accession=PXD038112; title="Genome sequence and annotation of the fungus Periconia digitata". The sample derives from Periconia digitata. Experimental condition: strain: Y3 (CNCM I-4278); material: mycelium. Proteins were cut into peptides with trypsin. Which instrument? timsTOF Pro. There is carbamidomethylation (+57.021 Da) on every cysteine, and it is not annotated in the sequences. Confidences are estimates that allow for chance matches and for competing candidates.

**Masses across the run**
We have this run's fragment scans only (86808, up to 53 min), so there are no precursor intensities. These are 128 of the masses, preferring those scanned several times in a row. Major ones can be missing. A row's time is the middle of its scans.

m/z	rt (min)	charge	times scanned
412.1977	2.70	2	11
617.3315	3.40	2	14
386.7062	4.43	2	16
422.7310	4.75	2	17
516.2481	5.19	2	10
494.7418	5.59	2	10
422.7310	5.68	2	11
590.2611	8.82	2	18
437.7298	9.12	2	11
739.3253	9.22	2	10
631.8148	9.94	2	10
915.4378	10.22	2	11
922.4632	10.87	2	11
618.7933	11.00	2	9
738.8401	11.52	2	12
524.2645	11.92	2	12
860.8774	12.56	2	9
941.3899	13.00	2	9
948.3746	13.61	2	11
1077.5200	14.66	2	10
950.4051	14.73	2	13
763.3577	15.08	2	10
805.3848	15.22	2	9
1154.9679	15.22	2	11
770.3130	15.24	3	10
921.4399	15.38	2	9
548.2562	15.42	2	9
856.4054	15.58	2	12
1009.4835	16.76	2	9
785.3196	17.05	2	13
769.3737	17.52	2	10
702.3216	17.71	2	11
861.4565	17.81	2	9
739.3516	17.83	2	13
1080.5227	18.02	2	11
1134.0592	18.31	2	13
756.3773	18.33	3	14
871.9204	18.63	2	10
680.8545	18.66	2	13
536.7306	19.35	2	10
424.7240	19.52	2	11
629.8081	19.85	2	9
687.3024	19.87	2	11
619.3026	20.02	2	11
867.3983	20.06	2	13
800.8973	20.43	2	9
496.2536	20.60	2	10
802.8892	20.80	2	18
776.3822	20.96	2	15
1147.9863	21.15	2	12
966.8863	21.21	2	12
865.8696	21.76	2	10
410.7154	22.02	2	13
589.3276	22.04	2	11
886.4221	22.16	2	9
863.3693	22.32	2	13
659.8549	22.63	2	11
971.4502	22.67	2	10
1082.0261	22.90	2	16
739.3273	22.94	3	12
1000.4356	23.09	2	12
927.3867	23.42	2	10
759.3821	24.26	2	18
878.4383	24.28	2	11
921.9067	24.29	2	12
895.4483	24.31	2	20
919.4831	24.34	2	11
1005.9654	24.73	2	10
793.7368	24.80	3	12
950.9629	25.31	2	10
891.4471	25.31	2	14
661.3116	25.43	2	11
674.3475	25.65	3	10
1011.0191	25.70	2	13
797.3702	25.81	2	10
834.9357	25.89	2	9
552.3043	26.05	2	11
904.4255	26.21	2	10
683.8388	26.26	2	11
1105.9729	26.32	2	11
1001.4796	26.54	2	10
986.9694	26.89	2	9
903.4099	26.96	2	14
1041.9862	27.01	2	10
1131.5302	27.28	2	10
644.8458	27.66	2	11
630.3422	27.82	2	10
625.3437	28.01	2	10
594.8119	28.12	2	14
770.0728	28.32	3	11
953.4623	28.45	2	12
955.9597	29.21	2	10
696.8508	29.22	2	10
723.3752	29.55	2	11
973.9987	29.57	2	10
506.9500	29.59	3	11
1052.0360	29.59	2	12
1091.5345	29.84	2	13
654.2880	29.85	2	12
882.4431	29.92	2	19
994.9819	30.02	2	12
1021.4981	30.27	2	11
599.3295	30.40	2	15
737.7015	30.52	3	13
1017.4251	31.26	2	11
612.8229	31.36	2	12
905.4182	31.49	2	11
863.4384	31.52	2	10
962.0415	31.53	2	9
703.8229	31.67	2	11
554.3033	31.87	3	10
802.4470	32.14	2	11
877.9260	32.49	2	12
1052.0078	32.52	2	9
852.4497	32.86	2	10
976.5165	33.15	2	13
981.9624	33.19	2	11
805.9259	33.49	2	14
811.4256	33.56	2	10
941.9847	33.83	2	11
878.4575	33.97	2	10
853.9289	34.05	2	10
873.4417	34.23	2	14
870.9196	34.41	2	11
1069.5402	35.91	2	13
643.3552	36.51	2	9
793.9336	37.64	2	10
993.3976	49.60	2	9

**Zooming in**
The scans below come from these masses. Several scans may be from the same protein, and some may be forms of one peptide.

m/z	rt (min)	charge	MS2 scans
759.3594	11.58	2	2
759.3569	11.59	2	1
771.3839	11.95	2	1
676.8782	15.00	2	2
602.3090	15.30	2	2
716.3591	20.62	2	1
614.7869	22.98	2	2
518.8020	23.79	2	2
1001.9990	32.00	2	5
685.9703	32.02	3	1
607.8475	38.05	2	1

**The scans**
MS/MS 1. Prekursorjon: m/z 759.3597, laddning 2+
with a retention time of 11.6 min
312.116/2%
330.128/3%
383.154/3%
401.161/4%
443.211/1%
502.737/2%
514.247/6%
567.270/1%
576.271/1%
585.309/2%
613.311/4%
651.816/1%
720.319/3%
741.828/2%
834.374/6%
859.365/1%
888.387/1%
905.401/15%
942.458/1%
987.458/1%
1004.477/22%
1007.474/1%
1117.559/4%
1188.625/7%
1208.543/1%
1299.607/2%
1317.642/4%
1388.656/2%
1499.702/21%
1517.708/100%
Ranked matches:
#1 EAEAIVANGSHEYK (very strong)
Source protein: phenylalanine--tRNA ligase (PDIGIT_LOCUS7773, A0A9W4UGQ9)
Annotation: 576.271 (y4); 720.319 (y6); 834.374 (y7); 905.401 (y8); 1004.477 (y9); 502.737 (y9++); 1117.559 (y10); 1317.642 (y12); 1388.656 (y13); 330.128 (b3); 401.161 (b4); 514.247 (b5); 613.311 (b6); 942.458 (b10); 1208.543 (b12); 888.387 (y8-NH3); 987.458 (y9-NH3); 1299.607 (y12-H2O); 312.116 (b3-H2O); 383.154 (b4-H2O); 1517.708 (precursor)

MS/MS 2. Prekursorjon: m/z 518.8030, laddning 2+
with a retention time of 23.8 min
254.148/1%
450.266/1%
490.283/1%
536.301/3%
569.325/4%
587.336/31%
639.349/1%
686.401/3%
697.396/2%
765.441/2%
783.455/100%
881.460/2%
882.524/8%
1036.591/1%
Ranked matches:
#1 GPVPVPLETK (very strong)
Source protein: phenylalanine--tRNA ligase (PDIGIT_LOCUS7773, A0A9W4UGQ9)
Annotation: 490.283 (y4); 587.336 (y5); 686.401 (y6); 783.455 (y7); 882.524 (y8); 254.148 (b3); 450.266 (b5); 569.325 (y5-H2O); 765.441 (y7-H2O); 1036.591 (precursor); 536.301 (PVPLE internal)

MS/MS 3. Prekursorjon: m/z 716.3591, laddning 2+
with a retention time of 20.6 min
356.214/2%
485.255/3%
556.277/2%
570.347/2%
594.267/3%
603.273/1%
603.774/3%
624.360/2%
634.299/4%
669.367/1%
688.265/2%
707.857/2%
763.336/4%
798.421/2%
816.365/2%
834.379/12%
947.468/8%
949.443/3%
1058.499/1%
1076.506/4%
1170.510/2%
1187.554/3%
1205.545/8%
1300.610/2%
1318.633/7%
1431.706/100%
Ranked matches:
#1 LLEELAEEDDKK (very strong)
Source protein: Stress response protein NST1 (PDIGIT_LOCUS13417, A0A9W4USC9)
Annotation: 634.299 (y5); 763.336 (y6); 834.379 (y7); 947.468 (y8); 1076.506 (y9); 1205.545 (y10); 603.273 (y10++); 1318.633 (y11); 356.214 (b3); 485.255 (b4); 669.367 (b6); 798.421 (b7); 816.365 (y7-H2O); 1058.499 (y9-H2O); 1187.554 (y10-H2O); 594.267 (y10-H2O++); 1300.610 (y11-H2O); 707.857 (precursor-NH3++); 1431.706 (precursor)

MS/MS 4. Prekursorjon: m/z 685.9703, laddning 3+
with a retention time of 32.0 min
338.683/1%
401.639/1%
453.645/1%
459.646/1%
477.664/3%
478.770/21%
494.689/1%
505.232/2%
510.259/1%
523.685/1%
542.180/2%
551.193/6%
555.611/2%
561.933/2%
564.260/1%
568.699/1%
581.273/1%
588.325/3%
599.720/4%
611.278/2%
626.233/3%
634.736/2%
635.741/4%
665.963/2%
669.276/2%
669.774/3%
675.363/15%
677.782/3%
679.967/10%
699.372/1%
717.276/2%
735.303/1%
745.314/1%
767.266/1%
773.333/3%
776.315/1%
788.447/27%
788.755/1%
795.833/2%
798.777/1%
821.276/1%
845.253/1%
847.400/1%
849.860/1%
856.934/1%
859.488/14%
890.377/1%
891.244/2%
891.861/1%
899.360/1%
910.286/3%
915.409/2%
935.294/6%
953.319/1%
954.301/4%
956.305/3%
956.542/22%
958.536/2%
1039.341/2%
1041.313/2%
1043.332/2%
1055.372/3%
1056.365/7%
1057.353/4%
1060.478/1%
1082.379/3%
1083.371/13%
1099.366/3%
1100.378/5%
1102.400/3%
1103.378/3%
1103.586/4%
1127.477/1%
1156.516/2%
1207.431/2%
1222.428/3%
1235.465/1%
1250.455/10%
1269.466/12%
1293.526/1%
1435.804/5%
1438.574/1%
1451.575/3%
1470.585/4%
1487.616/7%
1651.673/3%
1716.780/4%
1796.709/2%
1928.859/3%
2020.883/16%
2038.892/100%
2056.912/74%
Ranked matches:
#1 EPLQTSEDFPAISQAEIK + an iron(III) ion in place of three protons (+52.911 Da) (site open) (strong)
Source protein: phenylalanine--tRNA ligase (PDIGIT_LOCUS7773, A0A9W4UGQ9)
Annotation: 588.325 (y5); 675.363 (y6); 788.447 (y7); 859.488 (y8); 956.542 (y9); 478.770 (y9++); 1487.616 (y13); 915.409 (y16++); 953.319 (b8); 1100.378 (b9); 1796.709 (b16); 1470.585 (y13-NH3); 735.303 (y13-H2O++); 849.860 (y15-H2O++); 935.294 (b8-H2O); 1082.379 (b9-H2O); 1250.455 (b11-H2O); 1451.575 (b13-NH3); 679.967 (precursor-H2O+++)

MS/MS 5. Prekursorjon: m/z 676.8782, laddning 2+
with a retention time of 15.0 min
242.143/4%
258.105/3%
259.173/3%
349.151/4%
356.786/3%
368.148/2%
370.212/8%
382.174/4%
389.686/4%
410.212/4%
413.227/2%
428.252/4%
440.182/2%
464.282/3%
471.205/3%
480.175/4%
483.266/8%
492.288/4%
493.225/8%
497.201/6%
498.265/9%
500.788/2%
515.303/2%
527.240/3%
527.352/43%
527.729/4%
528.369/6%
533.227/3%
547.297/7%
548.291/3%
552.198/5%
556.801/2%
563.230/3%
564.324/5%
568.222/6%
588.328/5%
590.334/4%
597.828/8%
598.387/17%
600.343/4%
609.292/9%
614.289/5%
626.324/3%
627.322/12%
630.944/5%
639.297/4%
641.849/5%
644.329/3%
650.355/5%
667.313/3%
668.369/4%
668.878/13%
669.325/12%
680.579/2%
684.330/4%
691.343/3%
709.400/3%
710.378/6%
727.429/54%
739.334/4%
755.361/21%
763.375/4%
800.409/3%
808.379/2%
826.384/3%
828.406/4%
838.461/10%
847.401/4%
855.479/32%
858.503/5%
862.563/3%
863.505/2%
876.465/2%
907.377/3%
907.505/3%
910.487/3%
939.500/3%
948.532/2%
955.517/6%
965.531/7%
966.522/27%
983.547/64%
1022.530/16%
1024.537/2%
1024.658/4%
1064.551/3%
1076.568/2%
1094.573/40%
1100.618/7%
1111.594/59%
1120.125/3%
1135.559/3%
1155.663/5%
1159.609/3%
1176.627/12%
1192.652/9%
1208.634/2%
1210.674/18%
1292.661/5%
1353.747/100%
Ranked matches:
#1 AAVQQQEAPVLAK (very strong)
Source protein: Stress response protein NST1 (PDIGIT_LOCUS13417, A0A9W4USC9)
Annotation: 527.352 (y5); 598.387 (y6); 727.429 (y7); 855.479 (y8); 428.252 (y8++); 983.547 (y9); 492.288 (y9++); 1111.594 (y10); 1210.674 (y11); 370.212 (b4); 498.265 (b5); 626.324 (b6); 755.361 (b7); 1022.530 (b10); 838.461 (y8-NH3); 965.531 (y9-H2O); 966.522 (y9-NH3); 483.266 (y9-H2O++); 1094.573 (y10-NH3); 547.297 (y10-H2O++); 1192.652 (y11-H2O); 609.292 (b6-NH3); 808.379 (b8-H2O); 668.369 (precursor-NH3++); 258.105 (QE internal)

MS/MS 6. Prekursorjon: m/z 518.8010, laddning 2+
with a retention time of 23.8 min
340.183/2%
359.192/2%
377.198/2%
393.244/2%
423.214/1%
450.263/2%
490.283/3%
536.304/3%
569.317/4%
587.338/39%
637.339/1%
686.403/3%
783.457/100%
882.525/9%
The same precursor as scan 2 and at about the same time. Shared peaks include scan 2's b5, y4, y5, y6, y7 and y8.
Ranked matches:
#1 GPVPVPLETK (very strong)
Source protein: phenylalanine--tRNA ligase (PDIGIT_LOCUS7773, A0A9W4UGQ9)
Annotation: 377.198 (y3); 490.283 (y4); 587.338 (y5); 686.403 (y6); 783.457 (y7); 882.525 (y8); 450.263 (b5); 359.192 (y3-H2O); 569.317 (y5-H2O); 340.183 (PLE internal); 393.244 (PVPV internal); 536.304 (PVPLE internal)

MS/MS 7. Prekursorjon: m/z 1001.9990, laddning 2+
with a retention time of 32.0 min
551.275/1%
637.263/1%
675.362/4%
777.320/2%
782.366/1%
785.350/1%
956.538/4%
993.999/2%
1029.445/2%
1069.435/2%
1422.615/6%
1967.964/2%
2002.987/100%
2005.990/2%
Ranked matches:
#1 EPLQTSEDFPAISQAEIK (weak)
Source protein: phenylalanine--tRNA ligase (PDIGIT_LOCUS7773, A0A9W4UGQ9), if the peptide is right
Annotation: 675.362 (y6); 956.538 (y9); 551.275 (b5-H2O); 1029.445 (b9-H2O); 2002.987 (precursor)

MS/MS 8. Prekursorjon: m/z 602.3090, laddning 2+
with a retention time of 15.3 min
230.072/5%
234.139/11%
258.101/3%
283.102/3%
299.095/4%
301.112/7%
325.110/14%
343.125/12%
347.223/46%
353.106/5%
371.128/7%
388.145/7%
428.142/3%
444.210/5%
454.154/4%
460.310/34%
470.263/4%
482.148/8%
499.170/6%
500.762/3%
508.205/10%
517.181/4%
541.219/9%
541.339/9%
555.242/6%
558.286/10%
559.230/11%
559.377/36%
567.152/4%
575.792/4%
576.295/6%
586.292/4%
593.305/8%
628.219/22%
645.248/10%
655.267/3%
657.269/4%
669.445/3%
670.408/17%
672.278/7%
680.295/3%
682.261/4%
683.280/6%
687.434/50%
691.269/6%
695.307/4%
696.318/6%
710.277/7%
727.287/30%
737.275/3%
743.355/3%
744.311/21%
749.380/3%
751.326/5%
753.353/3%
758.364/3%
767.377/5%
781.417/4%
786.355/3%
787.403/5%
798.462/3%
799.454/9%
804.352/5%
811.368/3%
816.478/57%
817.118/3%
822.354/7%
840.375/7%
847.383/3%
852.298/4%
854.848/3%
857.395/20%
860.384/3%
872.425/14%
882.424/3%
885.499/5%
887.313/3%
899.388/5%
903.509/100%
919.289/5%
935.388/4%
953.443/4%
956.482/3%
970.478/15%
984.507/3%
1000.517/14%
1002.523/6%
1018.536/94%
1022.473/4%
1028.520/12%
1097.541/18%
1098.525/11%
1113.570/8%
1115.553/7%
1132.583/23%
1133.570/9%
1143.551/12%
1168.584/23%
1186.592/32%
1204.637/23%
Ranked matches:
#1 ANDSEQVILSK (very strong)
Source protein: phenylalanine--tRNA ligase (PDIGIT_LOCUS7773, A0A9W4UGQ9)
Annotation: 347.223 (y3); 460.310 (y4); 559.377 (y5); 687.434 (y6); 816.478 (y7); 903.509 (y8); 1018.536 (y9); 1132.583 (y10); 301.112 (b3); 388.145 (b4); 517.181 (b5); 645.248 (b6); 744.311 (b7); 857.395 (b8); 970.478 (b9); 670.408 (y6-NH3); 798.462 (y7-H2O); 799.454 (y7-NH3); 885.499 (y8-H2O); 1000.517 (y9-H2O); 500.762 (y9-H2O++); 1115.553 (y10-NH3); 283.102 (b3-H2O); 499.170 (b5-H2O); 628.219 (b6-NH3); 727.287 (b7-NH3); 840.375 (b8-NH3); 953.443 (b9-NH3); 593.305 (precursor-H2O++)

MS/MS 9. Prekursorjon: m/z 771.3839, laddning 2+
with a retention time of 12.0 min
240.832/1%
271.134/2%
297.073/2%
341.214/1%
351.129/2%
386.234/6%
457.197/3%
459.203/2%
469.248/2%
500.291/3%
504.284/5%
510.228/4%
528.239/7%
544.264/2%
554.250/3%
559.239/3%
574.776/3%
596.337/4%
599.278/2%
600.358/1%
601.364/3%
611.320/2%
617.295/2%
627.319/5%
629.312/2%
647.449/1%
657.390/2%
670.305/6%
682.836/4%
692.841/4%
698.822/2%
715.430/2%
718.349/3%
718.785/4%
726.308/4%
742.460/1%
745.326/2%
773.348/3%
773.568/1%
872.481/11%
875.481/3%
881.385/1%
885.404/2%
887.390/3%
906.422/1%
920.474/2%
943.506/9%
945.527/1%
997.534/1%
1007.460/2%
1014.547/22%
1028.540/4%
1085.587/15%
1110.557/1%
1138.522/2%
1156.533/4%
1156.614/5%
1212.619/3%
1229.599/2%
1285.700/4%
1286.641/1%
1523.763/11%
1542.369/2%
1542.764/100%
Ranked matches:
#1 EQQAAAASQGTIPAAK (strong)
Source protein: Stress response protein NST1 (PDIGIT_LOCUS13417, A0A9W4USC9)
Annotation: 386.234 (y4); 600.358 (y6); 657.390 (y7); 872.481 (y9); 943.506 (y10); 1014.547 (y11); 1085.587 (y12); 1156.614 (y13); 457.197 (b4); 528.239 (b5); 599.278 (b6); 670.305 (b7); 885.404 (b9); 1156.533 (b12); 997.534 (y11-NH3); 510.228 (b5-H2O); 1138.522 (b12-H2O)

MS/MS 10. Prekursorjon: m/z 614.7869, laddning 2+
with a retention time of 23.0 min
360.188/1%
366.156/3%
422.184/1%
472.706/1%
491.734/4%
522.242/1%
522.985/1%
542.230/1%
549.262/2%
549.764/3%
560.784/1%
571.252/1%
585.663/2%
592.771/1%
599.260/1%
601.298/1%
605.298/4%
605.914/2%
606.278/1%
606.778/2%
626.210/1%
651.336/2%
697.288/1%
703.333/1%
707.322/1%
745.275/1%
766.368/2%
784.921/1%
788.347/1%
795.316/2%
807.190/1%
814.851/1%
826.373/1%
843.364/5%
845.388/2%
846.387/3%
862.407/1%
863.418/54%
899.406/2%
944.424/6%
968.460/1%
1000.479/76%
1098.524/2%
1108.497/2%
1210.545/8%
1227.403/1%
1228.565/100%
Ranked matches:
#1 MPHPDTDFLR (very strong)
Source protein: Stress response protein NST1 (PDIGIT_LOCUS13417, A0A9W4USC9)
Annotation: 651.336 (y5); 766.368 (y6); 863.418 (y7); 1000.479 (y8); 549.262 (y9++); 366.156 (b3); 846.387 (y7-NH3); 491.734 (y8-H2O++); 606.278 (precursor-NH3++); 1228.565 (precursor)

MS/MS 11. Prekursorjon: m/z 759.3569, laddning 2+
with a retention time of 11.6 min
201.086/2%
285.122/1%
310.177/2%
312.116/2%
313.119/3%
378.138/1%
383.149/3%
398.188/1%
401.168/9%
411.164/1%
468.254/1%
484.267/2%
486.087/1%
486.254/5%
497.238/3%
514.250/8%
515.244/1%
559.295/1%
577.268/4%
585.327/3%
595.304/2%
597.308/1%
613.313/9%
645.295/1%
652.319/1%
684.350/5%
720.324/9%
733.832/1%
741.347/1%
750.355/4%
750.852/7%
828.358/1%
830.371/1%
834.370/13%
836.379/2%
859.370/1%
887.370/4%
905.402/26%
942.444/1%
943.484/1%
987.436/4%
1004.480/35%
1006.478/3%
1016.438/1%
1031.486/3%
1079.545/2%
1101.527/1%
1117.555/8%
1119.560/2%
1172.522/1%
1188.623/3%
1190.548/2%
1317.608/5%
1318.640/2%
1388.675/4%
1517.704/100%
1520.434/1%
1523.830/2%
Same precursor as scan 1 and at about the same time. Recurring here: that scan's b6, b10, y6, y7, y8, y9, y10 and y13.
Ranked matches:
#1 EAEAIVANGSHEYK (very strong)
Source protein: phenylalanine--tRNA ligase (PDIGIT_LOCUS7773, A0A9W4UGQ9)
Annotation: 310.177 (y2); 720.324 (y6); 834.370 (y7); 905.402 (y8); 1004.480 (y9); 1117.555 (y10); 559.295 (y10++); 1188.623 (y11); 1388.675 (y13); 201.086 (b2); 401.168 (b4); 514.250 (b5); 613.313 (b6); 684.350 (b7); 942.444 (b10); 645.295 (y5-H2O); 987.436 (y9-NH3); 312.116 (b3-H2O); 383.149 (b4-H2O); 595.304 (b6-H2O); 1190.548 (b12-H2O); 486.254 (a5); 750.355 (precursor-H2O++); 750.852 (precursor-NH3++)

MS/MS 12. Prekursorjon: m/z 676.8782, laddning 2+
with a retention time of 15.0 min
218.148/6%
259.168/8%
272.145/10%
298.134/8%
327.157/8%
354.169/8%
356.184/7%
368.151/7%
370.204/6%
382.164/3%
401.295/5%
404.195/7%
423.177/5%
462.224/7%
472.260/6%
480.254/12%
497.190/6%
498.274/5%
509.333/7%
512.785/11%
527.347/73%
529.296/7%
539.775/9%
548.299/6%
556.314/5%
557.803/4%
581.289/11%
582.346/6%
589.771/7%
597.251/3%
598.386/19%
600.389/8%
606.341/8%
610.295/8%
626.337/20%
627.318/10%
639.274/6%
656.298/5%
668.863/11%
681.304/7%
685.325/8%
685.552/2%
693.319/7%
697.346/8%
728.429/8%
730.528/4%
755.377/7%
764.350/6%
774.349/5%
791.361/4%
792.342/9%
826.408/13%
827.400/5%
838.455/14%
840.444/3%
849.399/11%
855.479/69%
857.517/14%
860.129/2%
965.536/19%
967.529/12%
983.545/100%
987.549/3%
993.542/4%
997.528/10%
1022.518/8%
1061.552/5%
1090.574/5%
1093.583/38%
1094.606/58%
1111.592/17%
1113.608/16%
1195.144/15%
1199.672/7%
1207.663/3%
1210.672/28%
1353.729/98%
The same precursor as scan 5 and at about the same time. Recurring here: that scan's b7, b10, y5, y6, y8, y9, y10 and y11.
Ranked matches:
#1 AAVQQQEAPVLAK (very strong)
Source protein: Stress response protein NST1 (PDIGIT_LOCUS13417, A0A9W4USC9)
Annotation: 218.148 (y2); 527.347 (y5); 598.386 (y6); 855.479 (y8); 983.545 (y9); 1111.592 (y10); 556.314 (y10++); 1210.672 (y11); 370.204 (b4); 498.274 (b5); 626.337 (b6); 755.377 (b7); 826.408 (b8); 1022.518 (b10); 838.455 (y8-NH3); 965.536 (y9-H2O); 1093.583 (y10-H2O); 480.254 (b5-H2O)

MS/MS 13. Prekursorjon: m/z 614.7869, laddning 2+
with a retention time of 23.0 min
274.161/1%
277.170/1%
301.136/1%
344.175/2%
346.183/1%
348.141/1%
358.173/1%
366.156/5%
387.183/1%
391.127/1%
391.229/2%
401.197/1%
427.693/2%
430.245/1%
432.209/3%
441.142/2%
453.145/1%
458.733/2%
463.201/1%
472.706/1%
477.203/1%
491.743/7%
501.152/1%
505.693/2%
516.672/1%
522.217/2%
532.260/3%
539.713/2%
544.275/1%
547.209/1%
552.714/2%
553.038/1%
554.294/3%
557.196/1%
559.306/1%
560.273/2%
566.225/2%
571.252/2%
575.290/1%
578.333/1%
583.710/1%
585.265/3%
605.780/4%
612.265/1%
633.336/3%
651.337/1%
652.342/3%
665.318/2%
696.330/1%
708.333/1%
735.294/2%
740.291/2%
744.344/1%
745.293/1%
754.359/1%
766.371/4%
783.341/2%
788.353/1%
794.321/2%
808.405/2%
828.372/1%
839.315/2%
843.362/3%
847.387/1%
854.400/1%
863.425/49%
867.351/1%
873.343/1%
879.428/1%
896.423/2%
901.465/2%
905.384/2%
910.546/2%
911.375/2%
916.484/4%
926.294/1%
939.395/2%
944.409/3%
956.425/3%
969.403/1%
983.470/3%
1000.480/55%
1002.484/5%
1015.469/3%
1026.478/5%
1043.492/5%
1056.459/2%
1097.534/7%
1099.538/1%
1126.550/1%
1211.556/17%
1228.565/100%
The same precursor as scan 10 and at about the same time. Recurring here: scan 10's b3, y5, y6, y7 and y8.
Ranked matches:
#1 MPHPDTDFLR (very strong)
Source protein: Stress response protein NST1 (PDIGIT_LOCUS13417, A0A9W4USC9)
Annotation: 651.337 (y5); 766.371 (y6); 863.425 (y7); 432.209 (y7++); 1000.480 (y8); 1097.534 (y9); 366.156 (b3); 794.321 (b7); 633.336 (y5-H2O); 983.470 (y8-NH3); 491.743 (y8-H2O++); 605.780 (precursor-H2O++); 1228.565 (precursor)

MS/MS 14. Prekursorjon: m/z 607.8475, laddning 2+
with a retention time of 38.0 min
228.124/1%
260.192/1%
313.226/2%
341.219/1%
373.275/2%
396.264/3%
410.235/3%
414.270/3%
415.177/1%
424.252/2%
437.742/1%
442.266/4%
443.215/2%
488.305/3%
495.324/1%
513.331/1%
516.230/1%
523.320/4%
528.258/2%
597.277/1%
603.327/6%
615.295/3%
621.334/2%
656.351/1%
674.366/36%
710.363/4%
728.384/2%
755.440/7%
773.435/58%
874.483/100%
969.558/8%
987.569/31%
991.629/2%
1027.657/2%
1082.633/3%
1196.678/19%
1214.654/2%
Ranked matches:
#1 GGILTVADDLLK (very strong)
Source protein: Stress response protein NST1 (PDIGIT_LOCUS13417, A0A9W4USC9)
Annotation: 260.192 (y2); 373.275 (y3); 488.305 (y4); 603.327 (y5); 674.366 (y6); 773.435 (y7); 874.483 (y8); 437.742 (y8++); 987.569 (y9); 341.219 (b4); 442.266 (b5); 656.351 (y6-H2O); 755.440 (y7-H2O); 969.558 (y9-H2O); 1082.633 (y10-H2O); 424.252 (b5-H2O); 523.320 (b6-H2O); 414.270 (a5); 415.177 (ADDL internal)

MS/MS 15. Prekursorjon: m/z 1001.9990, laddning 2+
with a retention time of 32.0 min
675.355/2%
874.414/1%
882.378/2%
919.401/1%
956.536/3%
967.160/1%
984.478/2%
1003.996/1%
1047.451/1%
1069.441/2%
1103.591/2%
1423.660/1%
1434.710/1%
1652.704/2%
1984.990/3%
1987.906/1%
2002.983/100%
Compared with scan 4, this peptide measures about 52.91 Da lighter. Shared peaks include scan 4's y6 and y9. Moved by the same mass: scan 4's b9 to 1047.451, y13 to 1434.710.
Ranked matches:
#1 EPLQTSEDFPAISQAEIK (weak)
Source protein: phenylalanine--tRNA ligase (PDIGIT_LOCUS7773, A0A9W4UGQ9), if the peptide is right
Annotation: 675.355 (y6); 956.536 (y9); 1103.591 (y10); 1434.710 (y13); 1047.451 (b9); 882.378 (b8-H2O); 2002.983 (precursor)

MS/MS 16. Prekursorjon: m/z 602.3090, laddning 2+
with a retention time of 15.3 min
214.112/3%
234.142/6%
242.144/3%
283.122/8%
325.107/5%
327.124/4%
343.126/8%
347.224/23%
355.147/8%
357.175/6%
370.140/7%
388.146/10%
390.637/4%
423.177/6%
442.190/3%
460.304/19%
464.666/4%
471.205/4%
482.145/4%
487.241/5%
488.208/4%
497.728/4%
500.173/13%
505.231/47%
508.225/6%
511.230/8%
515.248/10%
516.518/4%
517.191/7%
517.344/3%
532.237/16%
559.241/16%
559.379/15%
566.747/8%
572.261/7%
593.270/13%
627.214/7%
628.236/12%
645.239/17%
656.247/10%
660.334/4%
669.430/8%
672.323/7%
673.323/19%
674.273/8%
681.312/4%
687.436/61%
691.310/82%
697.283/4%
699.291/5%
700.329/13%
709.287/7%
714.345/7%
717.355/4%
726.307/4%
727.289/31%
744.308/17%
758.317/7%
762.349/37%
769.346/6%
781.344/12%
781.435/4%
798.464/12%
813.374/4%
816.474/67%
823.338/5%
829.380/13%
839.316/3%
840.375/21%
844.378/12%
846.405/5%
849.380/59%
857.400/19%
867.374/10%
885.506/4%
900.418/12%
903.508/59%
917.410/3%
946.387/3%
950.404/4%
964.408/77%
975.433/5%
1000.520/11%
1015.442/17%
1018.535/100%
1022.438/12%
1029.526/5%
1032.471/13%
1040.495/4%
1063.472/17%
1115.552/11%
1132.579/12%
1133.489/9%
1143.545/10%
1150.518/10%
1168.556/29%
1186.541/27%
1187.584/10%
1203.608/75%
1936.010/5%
The same precursor as scan 8 and at about the same time. Shared peaks include scan 8's y3, y4, y5, y6, y7, y8, y9 and y10.
Ranked matches:
#1 ANDSEQVILSK (very strong)
Source protein: phenylalanine--tRNA ligase (PDIGIT_LOCUS7773, A0A9W4UGQ9)
Annotation: 234.142 (y2); 347.224 (y3); 460.304 (y4); 559.379 (y5); 687.436 (y6); 816.474 (y7); 903.508 (y8); 1018.535 (y9); 1132.579 (y10); 388.146 (b4); 517.191 (b5); 645.239 (b6); 744.308 (b7); 857.400 (b8); 669.430 (y6-H2O); 798.464 (y7-H2O); 885.506 (y8-H2O); 1000.520 (y9-H2O); 1115.552 (y10-NH3); 370.140 (b4-H2O); 726.307 (b7-H2O); 727.289 (b7-NH3); 840.375 (b8-NH3); 1040.495 (b10-NH3); 1203.608 (precursor)
Likely interfering peptide: AAVDSAWGGESR (2+, m/z 603.28): 357.175 (b4); 505.231 (y5); 691.310 (y6); 762.349 (y7); 849.380 (y8); 964.408 (y9); 1063.472 (y10)

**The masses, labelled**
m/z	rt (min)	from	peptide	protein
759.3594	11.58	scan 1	EAEAIVANGSHEYK	phenylalanine--tRNA ligase (A0A9W4UGQ9)
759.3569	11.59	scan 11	EAEAIVANGSHEYK	phenylalanine--tRNA ligase (A0A9W4UGQ9)
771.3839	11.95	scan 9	EQQAAAASQGTIPAAK	Stress response protein NST1 (A0A9W4USC9)
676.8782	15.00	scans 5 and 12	AAVQQQEAPVLAK	Stress response protein NST1 (A0A9W4USC9)
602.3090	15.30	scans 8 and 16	ANDSEQVILSK	phenylalanine--tRNA ligase (A0A9W4UGQ9)
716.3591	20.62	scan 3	LLEELAEEDDKK	Stress response protein NST1 (A0A9W4USC9)
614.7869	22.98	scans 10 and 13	MPHPDTDFLR	Stress response protein NST1 (A0A9W4USC9)
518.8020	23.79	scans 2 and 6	GPVPVPLETK	phenylalanine--tRNA ligase (A0A9W4UGQ9)
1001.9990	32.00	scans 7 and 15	EPLQTSEDFPAISQAEIK (uncertain)	phenylalanine--tRNA ligase (A0A9W4UGQ9), if the peptide is right
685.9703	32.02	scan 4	EPLQTSEDFPAISQAEIK + an iron(III) ion in place of three protons (+52.911 Da) (site open)	phenylalanine--tRNA ligase (A0A9W4UGQ9)
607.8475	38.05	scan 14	GGILTVADDLLK	Stress response protein NST1 (A0A9W4USC9)

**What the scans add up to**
- Scans 1, 2, 4, 6, 8, 11 and 16: 4 peptides of phenylalanine--tRNA ligase (PDIGIT_LOCUS7773, A0A9W4UGQ9). These scans cover residues 7-16, 32-49 and 65-89 of its 539 residues. Scans 7 and 15 may belong here too.
- Scans 3, 5, 9, 10, 12, 13 and 14: 5 peptides of Stress response protein NST1 (PDIGIT_LOCUS13417, A0A9W4USC9). These scans cover residues 43-55, 300-309, 318-329, 447-458 and 617-632 of its 1136 residues.